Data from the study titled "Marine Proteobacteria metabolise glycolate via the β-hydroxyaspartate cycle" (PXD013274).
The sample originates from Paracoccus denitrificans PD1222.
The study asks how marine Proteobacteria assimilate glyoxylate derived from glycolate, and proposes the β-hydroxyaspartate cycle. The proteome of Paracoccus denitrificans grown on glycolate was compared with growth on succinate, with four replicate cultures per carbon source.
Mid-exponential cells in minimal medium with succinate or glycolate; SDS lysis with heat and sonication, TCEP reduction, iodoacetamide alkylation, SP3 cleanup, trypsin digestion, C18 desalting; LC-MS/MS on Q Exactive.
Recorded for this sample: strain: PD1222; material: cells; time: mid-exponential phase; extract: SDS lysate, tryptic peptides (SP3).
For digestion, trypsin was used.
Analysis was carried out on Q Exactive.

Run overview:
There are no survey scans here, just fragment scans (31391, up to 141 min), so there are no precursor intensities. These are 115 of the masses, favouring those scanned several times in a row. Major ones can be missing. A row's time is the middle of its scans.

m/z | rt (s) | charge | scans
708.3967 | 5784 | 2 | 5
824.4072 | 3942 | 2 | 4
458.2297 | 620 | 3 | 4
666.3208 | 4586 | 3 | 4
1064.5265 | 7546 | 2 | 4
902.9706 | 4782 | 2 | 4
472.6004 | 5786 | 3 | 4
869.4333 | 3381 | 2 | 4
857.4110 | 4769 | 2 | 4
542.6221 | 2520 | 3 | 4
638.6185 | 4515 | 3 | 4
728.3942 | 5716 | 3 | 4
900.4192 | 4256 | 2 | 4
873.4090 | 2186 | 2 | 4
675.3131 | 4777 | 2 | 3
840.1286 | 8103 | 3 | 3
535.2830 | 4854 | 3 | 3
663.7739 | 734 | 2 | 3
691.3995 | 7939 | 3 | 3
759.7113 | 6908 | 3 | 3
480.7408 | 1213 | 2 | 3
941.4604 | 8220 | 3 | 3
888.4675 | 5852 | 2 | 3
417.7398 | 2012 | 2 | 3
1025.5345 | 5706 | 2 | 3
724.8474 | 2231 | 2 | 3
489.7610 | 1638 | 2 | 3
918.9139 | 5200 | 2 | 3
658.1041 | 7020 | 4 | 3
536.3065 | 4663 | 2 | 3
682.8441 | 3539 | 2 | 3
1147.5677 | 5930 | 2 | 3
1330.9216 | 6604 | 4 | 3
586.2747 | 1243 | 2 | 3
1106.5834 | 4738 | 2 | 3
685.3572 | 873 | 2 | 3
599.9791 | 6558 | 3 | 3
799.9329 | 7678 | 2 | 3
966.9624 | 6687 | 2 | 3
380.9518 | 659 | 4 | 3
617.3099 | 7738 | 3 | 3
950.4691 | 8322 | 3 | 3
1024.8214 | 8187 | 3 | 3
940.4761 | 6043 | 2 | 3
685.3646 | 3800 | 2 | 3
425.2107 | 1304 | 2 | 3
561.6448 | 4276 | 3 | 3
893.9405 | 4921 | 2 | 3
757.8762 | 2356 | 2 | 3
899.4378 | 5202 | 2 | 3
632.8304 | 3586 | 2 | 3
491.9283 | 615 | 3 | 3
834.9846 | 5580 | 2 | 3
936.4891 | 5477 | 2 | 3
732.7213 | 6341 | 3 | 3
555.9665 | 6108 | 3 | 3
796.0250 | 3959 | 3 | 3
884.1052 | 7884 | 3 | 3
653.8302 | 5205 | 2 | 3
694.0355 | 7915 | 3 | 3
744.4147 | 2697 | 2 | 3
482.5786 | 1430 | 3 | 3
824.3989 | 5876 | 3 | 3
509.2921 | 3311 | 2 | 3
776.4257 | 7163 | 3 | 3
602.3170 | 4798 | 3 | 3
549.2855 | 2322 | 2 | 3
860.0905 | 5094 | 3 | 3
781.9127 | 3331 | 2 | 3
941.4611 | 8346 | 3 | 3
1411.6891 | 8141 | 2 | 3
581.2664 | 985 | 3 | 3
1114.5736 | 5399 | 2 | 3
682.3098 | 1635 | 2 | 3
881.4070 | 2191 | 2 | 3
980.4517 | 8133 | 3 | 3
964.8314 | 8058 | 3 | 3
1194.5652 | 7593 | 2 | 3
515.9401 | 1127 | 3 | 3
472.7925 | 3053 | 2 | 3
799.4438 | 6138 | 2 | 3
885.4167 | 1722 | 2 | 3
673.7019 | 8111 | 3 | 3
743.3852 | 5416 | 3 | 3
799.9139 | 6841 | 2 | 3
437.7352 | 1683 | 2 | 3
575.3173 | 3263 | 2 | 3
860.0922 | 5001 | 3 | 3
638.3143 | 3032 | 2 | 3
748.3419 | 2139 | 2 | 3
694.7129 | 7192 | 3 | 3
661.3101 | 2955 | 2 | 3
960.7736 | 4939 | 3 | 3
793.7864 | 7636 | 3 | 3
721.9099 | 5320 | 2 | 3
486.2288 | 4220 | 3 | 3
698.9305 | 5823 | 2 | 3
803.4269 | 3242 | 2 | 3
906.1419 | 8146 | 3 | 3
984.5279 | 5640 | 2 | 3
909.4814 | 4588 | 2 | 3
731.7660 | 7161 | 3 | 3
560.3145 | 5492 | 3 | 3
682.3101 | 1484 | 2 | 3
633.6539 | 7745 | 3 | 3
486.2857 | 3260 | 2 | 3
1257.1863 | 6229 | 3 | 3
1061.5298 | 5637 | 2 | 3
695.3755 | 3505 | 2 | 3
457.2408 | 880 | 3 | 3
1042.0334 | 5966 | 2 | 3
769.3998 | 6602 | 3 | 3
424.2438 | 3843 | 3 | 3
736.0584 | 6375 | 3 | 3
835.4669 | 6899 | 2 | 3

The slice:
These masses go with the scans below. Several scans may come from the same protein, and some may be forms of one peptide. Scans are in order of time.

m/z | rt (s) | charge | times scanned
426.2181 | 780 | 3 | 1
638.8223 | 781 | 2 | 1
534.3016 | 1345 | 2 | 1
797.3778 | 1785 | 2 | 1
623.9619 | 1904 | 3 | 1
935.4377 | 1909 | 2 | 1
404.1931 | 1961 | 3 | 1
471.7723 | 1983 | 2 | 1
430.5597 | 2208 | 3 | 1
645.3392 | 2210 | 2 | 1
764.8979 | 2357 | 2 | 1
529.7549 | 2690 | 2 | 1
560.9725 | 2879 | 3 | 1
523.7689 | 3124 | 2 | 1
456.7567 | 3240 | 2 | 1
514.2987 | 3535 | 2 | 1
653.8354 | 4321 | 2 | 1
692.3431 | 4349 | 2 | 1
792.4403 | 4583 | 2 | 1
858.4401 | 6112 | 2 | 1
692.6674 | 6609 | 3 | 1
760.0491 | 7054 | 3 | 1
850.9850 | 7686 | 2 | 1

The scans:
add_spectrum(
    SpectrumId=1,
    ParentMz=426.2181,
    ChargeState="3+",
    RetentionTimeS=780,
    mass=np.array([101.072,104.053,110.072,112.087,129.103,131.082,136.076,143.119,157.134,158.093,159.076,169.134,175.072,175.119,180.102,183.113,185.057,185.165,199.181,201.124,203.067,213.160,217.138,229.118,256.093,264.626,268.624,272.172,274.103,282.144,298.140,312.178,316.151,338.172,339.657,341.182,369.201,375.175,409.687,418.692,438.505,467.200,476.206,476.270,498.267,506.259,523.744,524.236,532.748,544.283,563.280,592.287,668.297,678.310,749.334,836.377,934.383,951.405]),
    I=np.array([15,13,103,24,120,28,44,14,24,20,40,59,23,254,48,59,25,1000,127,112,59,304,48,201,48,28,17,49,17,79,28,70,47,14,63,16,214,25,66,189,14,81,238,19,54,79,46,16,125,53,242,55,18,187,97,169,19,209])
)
Interpreted peaks: y(1) +R = 175.119; y(2) +H = 312.178; y(3) +G = 369.201; y(4) +H = 506.259; y(5) +G = 563.280; y(5)++ = 282.144; y(6) +D = 678.310; y(6)++ = 339.657; y(7)++ +A = 375.175; y(8) +S = 836.377; y(8)++ = 418.692; y(9) +D = 951.405; y(9)++ = 476.206; y(10)++ +I = 532.748; b(2) +VI = 213.160; y(1)-NH3 = 158.093; y(8)-H2O++ = 409.687; y(9)-NH3 = 934.383; y(9)-H2O++ = 467.200; y(10)-H2O++ = 523.744; y(10)-NH3++ = 524.236; a(2) = 185.165; int. SA-CO = 131.082; int. SA = 159.076; int. DS-CO = 175.072; int. DS-H2O = 185.057; int. ID-CO = 201.124; int. DS = 203.067; int. ID = 229.118; int. DSA-H2O = 256.093; int. DSA = 274.103; int. IDS-H2O = 298.140; int. IDS = 316.151; imm(H) = 110.072; imm(R-NH3) = 112.087
Likeliest peptide: VIIDSADGHGHR - 0.99

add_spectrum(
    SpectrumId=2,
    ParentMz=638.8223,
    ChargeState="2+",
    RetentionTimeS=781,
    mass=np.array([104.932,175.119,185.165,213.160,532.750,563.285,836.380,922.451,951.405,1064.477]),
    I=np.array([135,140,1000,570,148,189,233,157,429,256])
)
The same neutral mass as scan 1, in a different charge state and at about the same time. The peaks in common include that scan's b(2), y(1), y(5), y(8), y(9) and y(10)++.
Interpreted peaks: y(1) +R = 175.119; y(5) = 563.285; y(8) +SAD = 836.380; y(9) +D = 951.405; y(10)++ +I = 532.750; b(2) +VI = 213.160; a(2) = 185.165
Likeliest peptide: VIIDSADGHGHR - 0.90

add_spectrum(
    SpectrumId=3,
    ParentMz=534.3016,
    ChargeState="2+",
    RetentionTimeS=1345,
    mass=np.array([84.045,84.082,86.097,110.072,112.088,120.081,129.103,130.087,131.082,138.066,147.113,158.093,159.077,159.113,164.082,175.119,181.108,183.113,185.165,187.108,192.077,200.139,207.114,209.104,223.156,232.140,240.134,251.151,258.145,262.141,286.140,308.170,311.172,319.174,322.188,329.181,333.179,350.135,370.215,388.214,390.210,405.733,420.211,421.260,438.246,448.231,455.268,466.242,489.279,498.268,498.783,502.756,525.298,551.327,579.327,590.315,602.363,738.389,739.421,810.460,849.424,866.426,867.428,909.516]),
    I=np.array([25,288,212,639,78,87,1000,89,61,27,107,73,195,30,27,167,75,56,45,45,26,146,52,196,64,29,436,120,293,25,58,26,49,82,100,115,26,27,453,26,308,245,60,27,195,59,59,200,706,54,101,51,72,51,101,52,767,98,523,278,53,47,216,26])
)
Interpreted peaks: y(1) +R = 175.119; y(2) +G = 232.140; y(3) +S = 319.174; y(4) +A = 390.210; y(5) +V = 489.279; y(6) +L = 602.363; y(7) +H = 739.421; y(7)++ = 370.215; y(8) +A = 810.460; y(8)++ = 405.733; y(9)++ +V = 455.268; y(10)++ +S = 498.783; b(2) +AS = 159.077; b(3) +V = 258.145; b(4) +A = 329.181; b(5) +H = 466.242; b(6) +L = 579.327; y(1)-NH3 = 158.093; b(3)-H2O = 240.134; b(4)-H2O = 311.172; b(5)-H2O = 448.231; a(2) = 131.082; a(5) = 438.246; a(6) = 551.327; precursor-H2O++ = 525.298; int. SV-CO = 159.113; int. AH-CO = 181.108; int. SV = 187.108; int. AH = 209.104; int. HL-CO = 223.156; int. HL = 251.151; int. VAH = 308.170; int. AHL = 322.188; int. VAHL = 421.260; imm(L/I) = 86.097; imm(H) = 110.072; imm(R-NH3) = 112.088
Likeliest peptide: ASVAHLVASGR - 0.99

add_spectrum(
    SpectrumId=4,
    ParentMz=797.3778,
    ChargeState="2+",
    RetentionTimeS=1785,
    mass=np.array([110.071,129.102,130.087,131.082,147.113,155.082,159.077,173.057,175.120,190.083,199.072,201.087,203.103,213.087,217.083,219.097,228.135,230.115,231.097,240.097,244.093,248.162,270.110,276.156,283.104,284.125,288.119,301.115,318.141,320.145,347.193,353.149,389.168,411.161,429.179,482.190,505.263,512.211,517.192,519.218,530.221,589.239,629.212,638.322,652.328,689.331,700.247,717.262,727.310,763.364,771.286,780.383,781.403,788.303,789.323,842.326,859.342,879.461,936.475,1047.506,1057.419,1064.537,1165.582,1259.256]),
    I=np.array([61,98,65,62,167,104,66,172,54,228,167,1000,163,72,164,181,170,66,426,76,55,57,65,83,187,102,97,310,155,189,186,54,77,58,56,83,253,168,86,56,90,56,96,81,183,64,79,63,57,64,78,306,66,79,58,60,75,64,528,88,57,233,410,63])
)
Interpreted peaks: y(1) +K = 147.113; y(2) +E = 276.156; y(3) +A = 347.193; y(5) +SA = 505.263; y(6) +F = 652.328; y(7) +Q = 780.383; y(8) +V = 879.461; y(9) +G = 936.475; y(10) +Q = 1064.537; y(11) +T = 1165.582; b(2) +DG = 173.057; b(3) +Q = 301.115; b(4) +Q = 429.179; b(5) +T = 530.221; y(1)-H2O = 129.102; y(1)-NH3 = 130.087; y(7)-NH3 = 763.364; y(10)-NH3 = 1047.506; y(12)-H2O++ = 638.322; b(3)-H2O = 283.104; b(4)-H2O = 411.161; b(5)-H2O = 512.211; int. AE = 201.087; int. VQ = 228.135; int. QT = 230.115
Likeliest peptide: DGQQTQGVQFSAAEK - 0.99
Looks chimeric with: SADNEEAAAESEATEA (2+, m/z 797.82): b(2) = 159.077; y(2) = 219.097; y(3) = 320.145; b(5) = 517.192; b(8) = 788.303; b(9) = 859.342

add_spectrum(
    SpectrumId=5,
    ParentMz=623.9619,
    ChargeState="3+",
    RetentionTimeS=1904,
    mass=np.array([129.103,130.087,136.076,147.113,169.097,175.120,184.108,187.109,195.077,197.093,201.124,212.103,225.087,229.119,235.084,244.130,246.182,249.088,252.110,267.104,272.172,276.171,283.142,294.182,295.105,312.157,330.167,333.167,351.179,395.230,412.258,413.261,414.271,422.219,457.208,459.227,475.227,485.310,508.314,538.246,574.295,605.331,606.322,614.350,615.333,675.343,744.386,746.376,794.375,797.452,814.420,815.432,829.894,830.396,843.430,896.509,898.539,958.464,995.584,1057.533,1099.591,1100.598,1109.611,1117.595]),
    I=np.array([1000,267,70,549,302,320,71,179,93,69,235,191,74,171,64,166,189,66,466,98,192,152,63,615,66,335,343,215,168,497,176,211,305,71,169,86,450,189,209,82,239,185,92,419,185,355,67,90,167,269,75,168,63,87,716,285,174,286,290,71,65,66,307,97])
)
Interpreted peaks: y(1) +R = 175.120; y(4) +GNE = 475.227; y(5) +V = 574.295; y(6) +T = 675.343; y(7) +A = 746.376; y(8) +P = 843.430; y(8)++ = 422.219; y(9) +D = 958.464; y(10) +V = 1057.533; y(14)++ = 794.375; y(15)++ +A = 829.894; b(2) +NP = 212.103; b(3) +A = 283.142; b(2)-NH3 = 195.077; a(2) = 184.108; int. VDP = 312.157; imm(Y) = 136.076; y(15)++ 13C = 830.396
Likeliest peptide: NPATYEHVDPATVGNER - 0.99

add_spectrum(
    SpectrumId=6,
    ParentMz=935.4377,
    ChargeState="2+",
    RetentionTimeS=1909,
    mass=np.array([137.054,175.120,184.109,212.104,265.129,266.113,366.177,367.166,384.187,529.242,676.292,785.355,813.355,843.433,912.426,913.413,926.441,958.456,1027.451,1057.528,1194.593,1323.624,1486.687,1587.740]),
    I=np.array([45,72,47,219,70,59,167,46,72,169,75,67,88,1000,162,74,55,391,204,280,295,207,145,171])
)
The same neutral mass as scan 5, at another charge and at about the same time. The peaks in common include scan 5's b(2), y(1), y(8), y(9) and y(10).
Interpreted peaks: y(1) +R = 175.120; y(8) = 843.433; y(9) +D = 958.456; y(10) +V = 1057.528; y(11) +H = 1194.593; y(12) +E = 1323.624; y(13) +Y = 1486.687; y(14) +T = 1587.740; b(2) +NP = 212.104; b(4) +AT = 384.187; b(6) +YE = 676.292; b(7) +H = 813.355; b(8) +V = 912.426; b(9) +D = 1027.451; y(14)-H2O++ = 785.355; b(3)-H2O = 265.129; b(3)-NH3 = 266.113; b(4)-H2O = 366.177; b(4)-NH3 = 367.166; b(5)-H2O = 529.242; a(2) = 184.109; precursor-H2O++ = 926.441
Likeliest peptide: NPATYEHVDPATVGNER - 0.99

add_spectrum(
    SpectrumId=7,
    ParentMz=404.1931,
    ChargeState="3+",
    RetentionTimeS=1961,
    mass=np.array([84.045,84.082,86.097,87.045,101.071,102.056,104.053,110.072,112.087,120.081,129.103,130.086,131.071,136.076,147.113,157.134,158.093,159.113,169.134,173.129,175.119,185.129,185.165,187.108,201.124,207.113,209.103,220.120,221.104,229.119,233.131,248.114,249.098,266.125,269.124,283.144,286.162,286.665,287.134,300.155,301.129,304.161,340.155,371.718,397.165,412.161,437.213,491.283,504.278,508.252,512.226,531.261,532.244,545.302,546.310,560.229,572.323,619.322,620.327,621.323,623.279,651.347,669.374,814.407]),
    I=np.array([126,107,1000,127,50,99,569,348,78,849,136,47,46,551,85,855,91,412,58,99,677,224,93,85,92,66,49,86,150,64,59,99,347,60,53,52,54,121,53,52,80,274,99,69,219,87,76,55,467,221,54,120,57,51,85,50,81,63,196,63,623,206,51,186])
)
Interpreted peaks: y(1) +R = 175.119; y(2) +E = 304.161; y(4) +TV = 504.278; y(5) +F = 651.347; y(6) +Y = 814.407; b(3) +MQH = 397.165; b(4) +Y = 560.229; y(1)-NH3 = 158.093; y(2)-NH3 = 287.134; y(8)-H2O++ = 531.261; imm(E-H2O) = 84.045; imm(Q) = 101.071; imm(E) = 102.056; imm(M) = 104.053; imm(H) = 110.072; imm(R-NH3) = 112.087; imm(F) = 120.081; imm(Y) = 136.076
Likeliest peptide: MQHYFTVER - 0.99

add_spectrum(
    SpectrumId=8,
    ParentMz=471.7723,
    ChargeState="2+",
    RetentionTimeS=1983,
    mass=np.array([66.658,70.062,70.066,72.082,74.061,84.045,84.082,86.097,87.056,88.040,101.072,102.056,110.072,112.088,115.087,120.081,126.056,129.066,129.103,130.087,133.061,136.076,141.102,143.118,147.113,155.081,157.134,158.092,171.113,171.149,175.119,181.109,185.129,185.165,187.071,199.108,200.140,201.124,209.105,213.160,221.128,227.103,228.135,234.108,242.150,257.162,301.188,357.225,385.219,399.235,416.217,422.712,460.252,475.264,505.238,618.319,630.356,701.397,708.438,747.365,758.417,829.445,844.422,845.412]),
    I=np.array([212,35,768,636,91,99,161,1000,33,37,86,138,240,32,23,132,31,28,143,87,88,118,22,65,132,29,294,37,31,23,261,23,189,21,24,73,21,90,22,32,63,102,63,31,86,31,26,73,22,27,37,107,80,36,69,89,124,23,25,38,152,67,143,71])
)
Interpreted peaks: y(1) +R = 175.119; y(4) +EVG = 460.252; y(6) +GI = 630.356; y(7) +A = 701.397; y(8) +G = 758.417; b(2) +LA = 185.129; b(3) +G = 242.150; y(1)-NH3 = 158.092; a(2) = 157.134; int. AG-CO = 101.072; int. AG = 129.066; int. GI-CO = 143.118; int. GI = 171.113; imm(V) = 72.082; imm(E-H2O) = 84.045; imm(L/I) = 86.097; imm(E) = 102.056; imm(R-NH3) = 112.088
Likeliest peptide: LAGAGIEVGR - 0.99

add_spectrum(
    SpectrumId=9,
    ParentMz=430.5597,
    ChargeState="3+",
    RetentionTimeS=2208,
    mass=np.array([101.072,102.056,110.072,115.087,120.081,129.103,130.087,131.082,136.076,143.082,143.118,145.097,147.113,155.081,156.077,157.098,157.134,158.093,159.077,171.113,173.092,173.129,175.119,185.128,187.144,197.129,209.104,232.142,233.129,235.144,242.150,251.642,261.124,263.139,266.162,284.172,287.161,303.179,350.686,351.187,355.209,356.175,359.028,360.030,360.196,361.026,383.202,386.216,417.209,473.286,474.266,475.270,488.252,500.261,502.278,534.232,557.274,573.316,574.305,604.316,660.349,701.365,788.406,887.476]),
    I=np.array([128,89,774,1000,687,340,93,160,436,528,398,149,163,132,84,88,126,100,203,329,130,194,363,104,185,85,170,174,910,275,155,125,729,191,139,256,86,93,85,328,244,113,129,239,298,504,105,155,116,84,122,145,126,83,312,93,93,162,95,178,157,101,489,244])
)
Interpreted peaks: y(1) +K = 147.113; y(2) +H = 284.172; y(3) +A = 355.209; y(4) +F = 502.278; y(4)++ = 251.642; y(5) +A = 573.316; y(5)++ = 287.161; y(6) +S = 660.349; y(9) +VGA = 887.476; y(11)++ +PY = 574.305; y(11)+++ = 383.202; b(2) +AA = 143.082; y(1)-H2O = 129.103; y(1)-NH3 = 130.087; y(2)-H2O = 266.162; a(2) = 115.087; int. FAH = 356.175; int. PYV = 360.196; int. PYVGA = 488.252; imm(H) = 110.072; imm(F) = 120.081; imm(Y) = 136.076
Likeliest peptide: AAPYVGASAFAHK - 0.99

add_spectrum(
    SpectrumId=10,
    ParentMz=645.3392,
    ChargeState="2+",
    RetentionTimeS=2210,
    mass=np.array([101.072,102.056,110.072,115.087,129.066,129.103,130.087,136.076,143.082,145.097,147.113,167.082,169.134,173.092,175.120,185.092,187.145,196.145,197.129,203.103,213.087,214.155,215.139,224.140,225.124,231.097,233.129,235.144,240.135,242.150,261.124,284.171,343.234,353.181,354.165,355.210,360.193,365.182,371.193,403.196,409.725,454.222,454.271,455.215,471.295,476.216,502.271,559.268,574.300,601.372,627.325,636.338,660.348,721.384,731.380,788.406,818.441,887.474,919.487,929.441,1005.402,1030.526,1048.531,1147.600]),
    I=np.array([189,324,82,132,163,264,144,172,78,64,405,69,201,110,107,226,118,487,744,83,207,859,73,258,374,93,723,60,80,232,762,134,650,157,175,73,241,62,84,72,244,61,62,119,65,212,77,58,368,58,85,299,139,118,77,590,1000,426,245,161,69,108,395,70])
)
The same neutral mass as scan 9, in a different charge state and at about the same time. Shared peaks include scan 9's b(2), y(1), y(2), y(3), y(6), y(9) and y(11)++.
Interpreted peaks: y(1) +K = 147.113; y(2) +H = 284.171; y(3) +A = 355.210; y(6) +SAF = 660.348; y(7) +A = 731.380; y(9) +VG = 887.474; y(11) +PY = 1147.600; y(11)++ = 574.300; b(2) +AA = 143.082; b(3) +P = 240.135; b(4) +Y = 403.196; b(5) +V = 502.271; y(1)-H2O = 129.103; y(1)-NH3 = 130.087; a(2) = 115.087; precursor-H2O++ = 636.338; int. PYV = 360.193; imm(H) = 110.072; imm(Y) = 136.076
Likeliest peptide: AAPYVGASAFAHK - 0.90
Looks chimeric with: QIETPSYQPVK (2+, m/z 645.34): b(2) = 242.150; y(3) = 343.234; b(3) = 371.193; y(4) = 471.295; y(7) = 818.441; y(8) = 919.487; y(9) = 1048.531

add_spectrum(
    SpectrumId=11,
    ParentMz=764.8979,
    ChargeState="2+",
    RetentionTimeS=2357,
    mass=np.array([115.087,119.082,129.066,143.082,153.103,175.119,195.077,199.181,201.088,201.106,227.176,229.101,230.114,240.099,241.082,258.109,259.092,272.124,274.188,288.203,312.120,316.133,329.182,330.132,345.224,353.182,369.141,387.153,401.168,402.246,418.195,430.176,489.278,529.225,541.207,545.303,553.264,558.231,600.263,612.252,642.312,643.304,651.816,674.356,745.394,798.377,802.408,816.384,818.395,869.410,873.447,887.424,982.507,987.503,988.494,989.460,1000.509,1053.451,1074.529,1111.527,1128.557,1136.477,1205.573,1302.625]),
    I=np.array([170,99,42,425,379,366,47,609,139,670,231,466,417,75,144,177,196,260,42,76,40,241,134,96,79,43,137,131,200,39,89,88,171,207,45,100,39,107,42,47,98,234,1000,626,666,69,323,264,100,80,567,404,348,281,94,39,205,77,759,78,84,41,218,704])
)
Interpreted peaks: y(1) +R = 175.119; y(2) +L = 288.203; y(3) +N = 402.246; y(4) +S = 489.278; y(6) +GQ = 674.356; y(7) +A = 745.394; y(8) +Q = 873.447; y(9) +N = 987.503; y(10) +S = 1074.529; y(11) +M = 1205.573; y(12) +P = 1302.625; y(12)++ = 651.816; b(2) +II = 227.176; y(12)-NH3++ = 643.304; a(2) = 199.181; int. AG = 129.066; int. PM-CO = 201.106; int. PM = 229.101; int. PMS = 316.133; int. PMSN = 430.176; int. PMSNQ = 558.231
Likeliest peptide: IIPMSNQAGQSNLR - 0.99

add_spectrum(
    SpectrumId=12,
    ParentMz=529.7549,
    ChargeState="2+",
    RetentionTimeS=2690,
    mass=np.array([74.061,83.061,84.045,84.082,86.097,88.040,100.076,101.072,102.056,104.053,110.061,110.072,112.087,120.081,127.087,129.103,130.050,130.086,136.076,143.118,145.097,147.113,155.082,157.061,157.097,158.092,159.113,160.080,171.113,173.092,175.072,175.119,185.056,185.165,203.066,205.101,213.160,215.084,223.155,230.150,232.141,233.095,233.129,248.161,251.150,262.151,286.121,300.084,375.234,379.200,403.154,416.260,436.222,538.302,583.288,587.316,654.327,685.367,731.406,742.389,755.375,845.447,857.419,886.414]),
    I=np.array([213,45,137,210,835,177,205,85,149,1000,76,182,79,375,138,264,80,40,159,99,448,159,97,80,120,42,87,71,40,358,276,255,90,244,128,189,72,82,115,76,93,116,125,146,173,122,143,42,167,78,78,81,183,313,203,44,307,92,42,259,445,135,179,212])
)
Interpreted peaks: y(1) +K = 147.113; y(2) +T = 248.161; y(3) +M = 379.200; y(4) +G = 436.222; y(5) +F = 583.288; y(6) +A = 654.327; y(7) +T = 755.375; y(8) +M = 886.414; b(2) +AT = 173.092; y(1)-H2O = 129.103; y(1)-NH3 = 130.086; y(2)-H2O = 230.150; b(2)-H2O = 155.082; b(3)-H2O = 286.121; a(2) = 145.097; imm(T) = 74.061; imm(K-NH3) = 84.082; imm(M) = 104.053; imm(F) = 120.081
Likeliest peptide: ATMTAFGMTK - 0.99

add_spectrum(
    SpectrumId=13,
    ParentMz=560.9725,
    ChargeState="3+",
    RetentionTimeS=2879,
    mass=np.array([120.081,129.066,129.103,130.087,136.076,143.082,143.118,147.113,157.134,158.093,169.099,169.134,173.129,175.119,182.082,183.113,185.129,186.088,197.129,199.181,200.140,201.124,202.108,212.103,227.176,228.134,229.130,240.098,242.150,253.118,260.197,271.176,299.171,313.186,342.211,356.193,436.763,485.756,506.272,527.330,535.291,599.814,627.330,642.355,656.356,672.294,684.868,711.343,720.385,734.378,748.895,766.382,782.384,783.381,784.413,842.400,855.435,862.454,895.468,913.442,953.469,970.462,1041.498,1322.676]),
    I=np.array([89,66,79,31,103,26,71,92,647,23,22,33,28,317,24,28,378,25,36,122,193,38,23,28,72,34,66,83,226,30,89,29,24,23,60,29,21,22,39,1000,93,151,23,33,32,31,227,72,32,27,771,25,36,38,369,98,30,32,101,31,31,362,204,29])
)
Compared with scan 8, this peptide measures about 738.37 Da heavier. The peaks in common include that scan's b(2), b(3) and y(1).
Interpreted peaks: y(1) +R = 175.119; y(5) = 527.330; y(6) +D = 642.355; y(9)++ +GRD = 485.756; y(10)++ +V = 535.291; y(11)++ +E = 599.814; y(12)++ +I = 656.356; y(13)++ +G = 684.868; y(14)++ +A = 720.385; y(15)++ +G = 748.895; y(16)++ +A = 784.413; b(2) +LA = 185.129; b(3) +G = 242.150; b(4) +A = 313.186; b(14) = 1322.676; y(1)-NH3 = 158.093; y(2)-NH3 = 229.130; y(3)-NH3 = 342.211; y(8)-H2O = 895.468; a(2) = 157.134; int. AG = 129.066; int. PA = 169.099; int. GAG = 186.088; int. GAGI = 299.171
Likeliest peptide: LAGAGIEVGRDDPALAR - 0.99

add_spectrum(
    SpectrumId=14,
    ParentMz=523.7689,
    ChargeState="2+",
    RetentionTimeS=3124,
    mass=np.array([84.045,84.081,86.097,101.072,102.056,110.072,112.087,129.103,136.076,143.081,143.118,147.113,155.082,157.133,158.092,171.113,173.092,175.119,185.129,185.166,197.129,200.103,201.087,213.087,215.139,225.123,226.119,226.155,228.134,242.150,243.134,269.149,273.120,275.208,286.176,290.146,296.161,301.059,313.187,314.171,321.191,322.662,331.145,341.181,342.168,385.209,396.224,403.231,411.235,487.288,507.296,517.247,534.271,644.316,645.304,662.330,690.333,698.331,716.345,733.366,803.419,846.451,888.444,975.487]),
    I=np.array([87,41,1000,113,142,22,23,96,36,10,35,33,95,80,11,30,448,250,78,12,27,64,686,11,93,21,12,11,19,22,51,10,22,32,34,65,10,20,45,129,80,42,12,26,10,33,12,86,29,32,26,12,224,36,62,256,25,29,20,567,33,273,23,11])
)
Interpreted peaks: y(1) +R = 175.119; y(2) +D = 290.146; y(3) +L = 403.231; y(4) +M = 534.271; y(5) +Q = 662.330; y(6) +A = 733.366; y(7) +I = 846.451; y(8) +E = 975.487; b(2) +AE = 201.087; b(3) +I = 314.171; b(4) +A = 385.209; y(1)-NH3 = 158.092; y(2)-NH3 = 273.120; y(4)-NH3 = 517.247; y(5)-NH3 = 645.304; y(5)-H2O++ = 322.662; y(6)-NH3 = 716.345; b(3)-H2O = 296.161; a(2) = 173.092; a(3) = 286.176; int. IA-CO = 157.133; int. IA = 185.129; int. AQ = 200.103; int. EI-CO = 215.139; int. EI-H2O = 225.123; int. EI = 243.134; int. IAQ = 313.187; int. AQM = 331.145; imm(E-H2O) = 84.045; imm(L/I) = 86.097; imm(Q) = 101.072; imm(E) = 102.056; imm(R-NH3) = 112.087
Likeliest peptide: AEIAQMLDR - 0.99

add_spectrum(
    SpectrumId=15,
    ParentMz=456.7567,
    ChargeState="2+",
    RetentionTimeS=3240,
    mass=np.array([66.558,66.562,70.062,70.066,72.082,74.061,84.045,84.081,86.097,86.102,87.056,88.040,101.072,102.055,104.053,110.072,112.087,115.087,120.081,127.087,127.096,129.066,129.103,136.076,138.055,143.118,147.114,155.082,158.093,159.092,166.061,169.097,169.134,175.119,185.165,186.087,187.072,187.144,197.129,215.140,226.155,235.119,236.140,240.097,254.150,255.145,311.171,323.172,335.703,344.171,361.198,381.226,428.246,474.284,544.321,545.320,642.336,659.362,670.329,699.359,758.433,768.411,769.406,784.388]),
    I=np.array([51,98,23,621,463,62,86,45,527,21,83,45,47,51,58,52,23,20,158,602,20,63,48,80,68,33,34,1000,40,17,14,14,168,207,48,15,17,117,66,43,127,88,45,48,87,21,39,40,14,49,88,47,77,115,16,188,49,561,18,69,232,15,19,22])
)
Interpreted peaks: y(1) +R = 175.119; y(2) +W = 361.198; y(3) +L = 474.284; y(4) +A = 545.320; y(5) +N = 659.362; y(6) +V = 758.433; y(7)++ +P = 428.246; b(2) +GP = 155.082; b(3) +V = 254.150; y(1)-NH3 = 158.093; y(2)-NH3 = 344.171; y(5)-NH3 = 642.336; b(3)-H2O = 236.140; a(2) = 127.087; a(3) = 226.155; int. PV-CO = 169.134; int. NA = 186.087; int. PV = 197.129; int. PVN = 311.171; imm(P) = 70.066; imm(V) = 72.082; imm(L/I) = 86.097; imm(N) = 87.056; imm(R-NH3) = 112.087; imm(W) = 159.092
Likeliest peptide: GPVNALWR - 0.99

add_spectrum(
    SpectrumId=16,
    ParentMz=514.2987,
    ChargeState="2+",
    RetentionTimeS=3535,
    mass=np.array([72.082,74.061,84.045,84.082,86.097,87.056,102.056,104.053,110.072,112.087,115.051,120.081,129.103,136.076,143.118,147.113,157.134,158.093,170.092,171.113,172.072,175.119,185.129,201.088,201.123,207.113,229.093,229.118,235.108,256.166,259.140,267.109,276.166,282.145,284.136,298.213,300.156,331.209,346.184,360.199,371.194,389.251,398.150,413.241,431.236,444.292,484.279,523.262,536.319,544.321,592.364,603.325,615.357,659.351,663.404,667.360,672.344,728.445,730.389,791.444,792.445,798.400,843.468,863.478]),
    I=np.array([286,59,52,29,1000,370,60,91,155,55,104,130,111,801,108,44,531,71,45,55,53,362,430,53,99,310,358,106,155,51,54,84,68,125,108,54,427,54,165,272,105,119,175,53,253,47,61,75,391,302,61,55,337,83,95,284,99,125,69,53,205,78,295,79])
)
Interpreted peaks: y(1) +R = 175.119; y(4) +GAG = 360.199; y(5) +A = 431.236; y(6) +I = 544.321; y(7) +A = 615.357; y(8) +L = 728.445; y(9) +D = 843.468; b(2) +AL = 185.129; b(3) +D = 300.156; b(4) +L = 413.241; b(5) +A = 484.279; y(1)-NH3 = 158.093; b(3)-H2O = 282.145; a(2) = 157.134; int. LD-CO = 201.123; int. LD = 229.118; int. AIA = 256.166; int. LAI = 298.213; imm(L/I) = 86.097; imm(R-NH3) = 112.087
Likeliest peptide: ALDLAIAGAGR - 0.99
Looks chimeric with: GGNMMFLTR (2+, m/z 513.75): b(2) = 115.051; b(3) = 229.093; y(2) = 276.166; y(3) = 389.251; y(4) = 536.319; y(5) = 667.360; y(6) = 798.400

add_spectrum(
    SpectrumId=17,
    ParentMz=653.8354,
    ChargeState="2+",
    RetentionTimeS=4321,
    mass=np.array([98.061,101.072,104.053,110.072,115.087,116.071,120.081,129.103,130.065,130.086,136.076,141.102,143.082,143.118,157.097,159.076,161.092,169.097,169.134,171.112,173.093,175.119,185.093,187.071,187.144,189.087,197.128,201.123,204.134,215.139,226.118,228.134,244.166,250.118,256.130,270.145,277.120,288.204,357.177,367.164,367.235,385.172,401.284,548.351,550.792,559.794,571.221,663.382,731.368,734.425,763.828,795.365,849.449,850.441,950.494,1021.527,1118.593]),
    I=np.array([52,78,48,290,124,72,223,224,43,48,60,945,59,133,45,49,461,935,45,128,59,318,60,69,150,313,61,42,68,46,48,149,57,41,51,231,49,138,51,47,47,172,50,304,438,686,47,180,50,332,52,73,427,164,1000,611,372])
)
Interpreted peaks: y(1) +R = 175.119; y(2) +L = 288.204; y(3) +L = 401.284; y(4) +F = 548.351; y(5) +D = 663.382; y(6) +A = 734.425; y(7) +D = 849.449; y(8) +T = 950.494; y(9) +A = 1021.527; y(10) +P = 1118.593; y(10)++ = 559.794; b(2) +TS = 189.087; b(4) +PA = 357.177; y(10)-H2O++ = 550.792; a(2) = 161.092; int. PA-CO = 141.102; int. SP-CO = 157.097; int. DA-CO = 159.076; int. PA = 169.097; int. AT = 173.093; int. SP = 185.093; int. DA = 187.071; int. SPA = 256.130; int. PAT = 270.145; int. PATD = 385.172; imm(F) = 120.081
Likeliest peptide: TSPATDADFLLR - 0.99

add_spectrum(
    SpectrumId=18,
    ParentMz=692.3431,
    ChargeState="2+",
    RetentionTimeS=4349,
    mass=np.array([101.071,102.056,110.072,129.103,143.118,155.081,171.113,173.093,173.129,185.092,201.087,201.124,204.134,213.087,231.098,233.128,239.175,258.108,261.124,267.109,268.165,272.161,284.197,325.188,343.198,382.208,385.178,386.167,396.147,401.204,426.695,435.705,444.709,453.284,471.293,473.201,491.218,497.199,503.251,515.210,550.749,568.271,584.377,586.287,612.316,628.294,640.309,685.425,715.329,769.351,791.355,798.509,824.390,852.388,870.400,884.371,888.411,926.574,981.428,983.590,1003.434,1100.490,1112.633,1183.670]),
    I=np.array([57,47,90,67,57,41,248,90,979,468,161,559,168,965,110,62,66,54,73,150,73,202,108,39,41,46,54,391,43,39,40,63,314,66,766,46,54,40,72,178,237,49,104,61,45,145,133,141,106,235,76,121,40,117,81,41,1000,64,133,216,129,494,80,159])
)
Interpreted peaks: y(3) +HET = 386.167; y(4) +E = 515.210; y(5) +L = 628.294; y(6) +Y = 791.355; y(7) +P = 888.411; y(7)++ = 444.709; y(8) +D = 1003.434; y(9) +P = 1100.490; y(9)++ = 550.749; b(2) +LG = 171.113; b(3) +I = 284.197; y(1)-H2O = 102.056; y(2)-H2O = 231.098; y(4)-H2O = 497.199; y(7)-H2O = 870.400; y(7)-H2O++ = 435.705; a(2) = 143.118; int. GIP = 268.165; int. PDPY = 473.201; int. PYLE = 503.251; int. PYLEH = 640.309; int. PDPYLE = 715.329; int. PYLEHE = 769.351; imm(H) = 110.072
Likeliest peptide: LGIPDPYLEHET - 0.99
Looks chimeric with: TVAEGGALTLPGIGK (2+, m/z 692.40): b(2) = 201.124; y(2) = 204.134; b(3) = 272.161; b(4) = 401.204; y(5) = 471.293; y(6) = 584.377; b(7) = 586.287; y(7) = 685.425; y(8) = 798.509; y(10) = 926.574; y(11) = 983.590; y(12) = 1112.633; y(13) = 1183.670

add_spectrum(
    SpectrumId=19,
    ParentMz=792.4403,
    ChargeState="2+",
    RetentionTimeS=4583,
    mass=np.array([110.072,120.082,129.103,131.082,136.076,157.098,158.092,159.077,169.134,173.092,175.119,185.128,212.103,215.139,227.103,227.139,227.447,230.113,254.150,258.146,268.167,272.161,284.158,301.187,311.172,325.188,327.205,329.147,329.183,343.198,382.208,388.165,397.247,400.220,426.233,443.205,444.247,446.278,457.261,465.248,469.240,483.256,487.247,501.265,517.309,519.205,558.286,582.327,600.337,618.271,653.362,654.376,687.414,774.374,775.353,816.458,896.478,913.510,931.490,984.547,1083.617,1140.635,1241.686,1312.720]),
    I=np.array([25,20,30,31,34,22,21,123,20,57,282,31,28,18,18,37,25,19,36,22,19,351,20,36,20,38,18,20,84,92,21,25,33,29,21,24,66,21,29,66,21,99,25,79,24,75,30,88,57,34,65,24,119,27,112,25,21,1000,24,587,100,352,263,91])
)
Interpreted peaks: y(1) +R = 175.119; y(5) = 517.309; y(7) +GL = 687.414; y(8) +E = 816.458; y(9) +P = 913.510; y(9)++ = 457.261; y(10) +A = 984.547; y(11) +V = 1083.617; y(12) +G = 1140.635; y(13) +T = 1241.686; y(14) +A = 1312.720; b(2) +SA = 159.077; b(3) +L = 272.161; b(4) +A = 343.198; b(5) +T = 444.247; b(6) +G = 501.265; b(7) +V = 600.337; y(1)-NH3 = 158.092; y(8)-NH3++ = 400.220; y(9)-NH3 = 896.478; b(3)-H2O = 254.150; b(4)-H2O = 325.188; b(5)-H2O = 426.233; b(6)-H2O = 483.256; b(7)-H2O = 582.327; b(8)-H2O = 653.362; a(2) = 131.082; int. GV-CO = 129.103; int. GV = 157.098; int. AT = 173.092; int. AL = 185.128; int. ATG-H2O = 212.103; int. LT = 215.139; int. PE = 227.103; int. ATG = 230.113; int. TGV = 258.146; int. VAP = 268.167; int. ATGV = 329.183
Likeliest peptide: SALATGVAPEGLAGLTR - 0.99

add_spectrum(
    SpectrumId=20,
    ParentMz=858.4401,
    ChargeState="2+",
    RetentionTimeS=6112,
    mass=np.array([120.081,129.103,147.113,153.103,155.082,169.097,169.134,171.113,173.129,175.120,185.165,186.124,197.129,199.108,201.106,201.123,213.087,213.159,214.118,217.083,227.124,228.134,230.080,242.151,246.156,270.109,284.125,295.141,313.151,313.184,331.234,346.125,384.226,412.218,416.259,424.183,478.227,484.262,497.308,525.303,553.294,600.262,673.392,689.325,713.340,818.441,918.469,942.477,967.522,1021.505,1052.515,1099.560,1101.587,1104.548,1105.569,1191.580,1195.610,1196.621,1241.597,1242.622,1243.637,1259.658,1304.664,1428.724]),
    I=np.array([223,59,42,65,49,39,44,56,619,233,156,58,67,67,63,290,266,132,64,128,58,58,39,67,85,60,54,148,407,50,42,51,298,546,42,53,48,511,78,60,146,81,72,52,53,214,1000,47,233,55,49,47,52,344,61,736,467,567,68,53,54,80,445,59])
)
Interpreted peaks: y(1) +R = 175.120; y(2) +A = 246.156; y(8) = 918.469; y(9) +W = 1104.548; y(10) +S = 1191.580; y(11) +L = 1304.664; b(2) +PT = 199.108; b(3) +N = 313.151; b(4) +V = 412.218; b(5) +L = 525.303; b(3)-H2O = 295.141; a(2) = 171.113; a(4) = 384.226; a(5) = 497.308; int. PA = 169.097; int. LS-CO = 173.129; int. VL-CO = 185.165; int. NV-CO = 186.124; int. LS = 201.123; int. VL = 213.159; int. NV = 214.118; imm(F) = 120.081
Likeliest peptide: PTNVLSWPAVEFEAR - 0.99

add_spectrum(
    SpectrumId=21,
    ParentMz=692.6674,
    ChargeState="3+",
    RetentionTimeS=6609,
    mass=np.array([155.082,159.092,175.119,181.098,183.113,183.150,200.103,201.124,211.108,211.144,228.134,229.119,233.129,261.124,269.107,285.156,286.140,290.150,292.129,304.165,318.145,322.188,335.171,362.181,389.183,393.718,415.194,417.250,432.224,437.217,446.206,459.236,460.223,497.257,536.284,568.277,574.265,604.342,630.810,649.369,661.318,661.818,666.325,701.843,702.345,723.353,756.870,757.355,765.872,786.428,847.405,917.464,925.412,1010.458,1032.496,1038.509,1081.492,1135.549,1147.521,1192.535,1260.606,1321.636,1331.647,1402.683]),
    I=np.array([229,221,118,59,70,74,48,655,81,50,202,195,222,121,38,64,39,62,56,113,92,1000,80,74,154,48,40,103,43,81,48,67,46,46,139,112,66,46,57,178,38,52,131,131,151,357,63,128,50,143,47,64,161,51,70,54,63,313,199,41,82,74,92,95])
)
Interpreted peaks: y(1) +R = 175.119; y(2) +F = 322.188; y(3) +D = 437.217; y(4) +V = 536.284; y(5) +L = 649.369; y(6) +H = 786.428; y(6)++ = 393.718; y(7) +M = 917.464; y(7)++ = 459.236; y(8) +D = 1032.496; y(9) +D = 1147.521; y(9)++ = 574.265; y(10) +I = 1260.606; y(10)++ = 630.810; y(11) +A = 1331.647; y(11)++ = 666.325; y(12) +A = 1402.683; y(12)++ = 701.843; y(13)++ +Q = 765.872; y(14)++ +Y = 847.405; b(2) +DL = 229.119; b(3) +G = 286.140; y(13)-H2O++ = 756.870; y(13)-NH3++ = 757.355; b(2)-H2O = 211.108; a(2) = 201.124; int. GP = 155.082; int. QA = 200.103; int. PY-CO = 233.129; int. PY = 261.124; int. MH = 269.107; int. YQ = 292.129; int. GPY = 318.145; int. PYQ = 389.183; int. GPYQ = 446.206; int. PYQA = 460.223; y(12)++ 13C = 702.345
Likeliest peptide: DLGPYQAAIDDMHLVDFR - 0.99
Looks chimeric with: VQGFVLIWPISDPEGQHR (3+, m/z 693.37): b(2) = 228.134; b(3) = 285.156; b(4) = 432.224; y(4) = 497.257; y(6) = 723.353; y(8) = 925.412; y(10) = 1135.549; y(11) = 1321.636

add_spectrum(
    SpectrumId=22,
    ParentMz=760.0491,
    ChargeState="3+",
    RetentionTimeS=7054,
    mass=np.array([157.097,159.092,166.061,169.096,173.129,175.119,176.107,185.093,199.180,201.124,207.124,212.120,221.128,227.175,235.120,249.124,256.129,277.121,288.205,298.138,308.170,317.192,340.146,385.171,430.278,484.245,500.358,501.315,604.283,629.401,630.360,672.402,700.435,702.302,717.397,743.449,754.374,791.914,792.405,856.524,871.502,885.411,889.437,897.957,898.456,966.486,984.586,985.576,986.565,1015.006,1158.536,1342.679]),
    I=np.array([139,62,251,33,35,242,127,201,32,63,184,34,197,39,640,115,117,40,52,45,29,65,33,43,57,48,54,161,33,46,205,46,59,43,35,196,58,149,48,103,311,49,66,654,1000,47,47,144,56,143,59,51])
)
Interpreted peaks: y(1) +R = 175.119; y(2) +L = 288.205; y(4) +LV = 500.358; y(5) +E = 629.401; y(6) +A = 700.435; y(8) +GN = 871.502; y(9) +L = 984.586; y(12) +END = 1342.679; y(16)++ = 897.957; b(2) +SP = 185.093; b(3) +A = 256.129; b(4) +E = 385.171; b(5) +V = 484.245; y(16)-NH3++ = 889.437; a(2) = 157.097; precursor-NH3+++ = 754.374; int. PAE = 298.138; int. MAH = 340.146; y(16)++ 13C = 898.456
Likeliest peptide: SPAEVMAHLENDLGNAELVLR - 0.90

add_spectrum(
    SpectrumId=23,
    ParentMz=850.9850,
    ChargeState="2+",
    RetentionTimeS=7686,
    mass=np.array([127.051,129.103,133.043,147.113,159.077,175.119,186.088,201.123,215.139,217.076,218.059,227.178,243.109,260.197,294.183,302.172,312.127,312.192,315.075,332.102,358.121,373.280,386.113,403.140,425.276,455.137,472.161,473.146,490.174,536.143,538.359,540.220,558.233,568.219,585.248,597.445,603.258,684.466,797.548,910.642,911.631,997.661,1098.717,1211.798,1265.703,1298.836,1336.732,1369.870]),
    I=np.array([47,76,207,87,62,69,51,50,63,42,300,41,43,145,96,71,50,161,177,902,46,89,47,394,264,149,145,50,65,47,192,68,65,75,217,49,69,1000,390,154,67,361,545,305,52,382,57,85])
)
Interpreted peaks: y(1) +K = 147.113; y(2) +L = 260.197; y(3) +L = 373.280; y(6) +PTL = 684.466; y(7) +I = 797.548; y(8) +I = 910.642; y(9) +S = 997.661; y(10) +T = 1098.717; y(11) +L = 1211.798; y(12) +S = 1298.836; y(13) +A = 1369.870; b(2) +C(+57.02)G = 218.059; b(3) +N = 332.102; b(4) +A = 403.140; b(5) +S = 490.174; b(6) +L = 603.258; y(1)-H2O = 129.103; b(3)-NH3 = 315.075; b(4)-NH3 = 386.113; b(5)-H2O = 472.161; b(5)-NH3 = 473.146; b(6)-H2O = 585.248; a(1) = 133.043; int. AS = 159.077; int. NA = 186.088; int. SL = 201.123; int. LT = 215.139; int. II = 227.178; int. GNA = 243.109; int. IPT-H2O = 294.183; int. SLT = 302.172; int. IPT = 312.192; int. IIPT = 425.276; int. PTLLL = 538.359
Likeliest peptide: C(+57.02)GNASLTSIIPTLLLK - 0.99

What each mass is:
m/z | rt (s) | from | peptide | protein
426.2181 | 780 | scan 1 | VIIDSADGHGHR | Citramalate synthase (A1B9D4)
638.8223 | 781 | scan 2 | VIIDSADGHGHR | Citramalate synthase (A1B9D4)
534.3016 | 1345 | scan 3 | ASVAHLVASGR | Citramalate synthase (A1B9D4)
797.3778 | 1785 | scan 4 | DGQQTQGVQFSAAEK | Citramalate synthase (A1B9D4)
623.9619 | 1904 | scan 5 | NPATYEHVDPATVGNER | Citramalate synthase (A1B9D4)
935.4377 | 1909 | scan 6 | NPATYEHVDPATVGNER | Citramalate synthase (A1B9D4)
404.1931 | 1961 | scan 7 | MQHYFTVER | Citramalate synthase (A1B9D4)
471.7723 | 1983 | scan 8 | LAGAGIEVGR | Citramalate synthase (A1B9D4)
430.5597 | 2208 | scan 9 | AAPYVGASAFAHK | Citramalate synthase (A1B9D4)
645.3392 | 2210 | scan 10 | AAPYVGASAFAHK | Citramalate synthase (A1B9D4)
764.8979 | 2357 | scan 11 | IIPMSNQAGQSNLR | Citramalate synthase (A1B9D4)
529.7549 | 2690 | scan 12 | ATMTAFGMTK | Citramalate synthase (A1B9D4)
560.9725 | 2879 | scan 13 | LAGAGIEVGRDDPALAR | Citramalate synthase (A1B9D4)
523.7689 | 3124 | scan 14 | AEIAQMLDR | Citramalate synthase (A1B9D4)
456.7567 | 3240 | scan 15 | GPVNALWR | Citramalate synthase (A1B9D4)
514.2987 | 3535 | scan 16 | ALDLAIAGAGR | Fructokinase (A1AZC0)
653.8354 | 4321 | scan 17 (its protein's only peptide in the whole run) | TSPATDADFLLR | Formate dehydrogenase gamma subunit (A1B5Z8) (rests on one peptide)
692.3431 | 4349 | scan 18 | LGIPDPYLEHET | ybeY
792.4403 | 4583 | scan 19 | SALATGVAPEGLAGLTR | Citramalate synthase (A1B9D4)
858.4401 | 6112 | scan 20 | PTNVLSWPAVEFEAR | ybeY
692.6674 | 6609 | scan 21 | DLGPYQAAIDDMHLVDFR | Citramalate synthase (A1B9D4)
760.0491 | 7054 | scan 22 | SPAEVMAHLENDLGNAELVLR | Fructokinase (A1AZC0)
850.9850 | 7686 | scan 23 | C(+57.02)GNASLTSIIPTLLLK | Citramalate synthase (A1B9D4)

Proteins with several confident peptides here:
- Scans 1, 2, 3, 4, 5, 6, 7, 8, 9, 10, 11, 12, 13, 14, 15, 19, 21 and 23: 15 peptides of Citramalate synthase (Pden_4062, A1B9D4). These scans cover residues 15-38, 67-76, 127-137, 240-255, 260-276, 292-304, 315-345, 348-364, 397-405, 452-459, 464-481 and 495-506 of its 540 residues.
- Scans 16 and 22: 2 peptides of Fructokinase (Pden_0502, A1AZC0). These scans cover residues 98-108 and 164-184 of its 204 residues.
- Scans 18 and 20: 2 peptides of Endoribonuclease YbeY (ybeY, A1B8B6). These scans cover residues 74-88 and 163-174 of its 174 residues.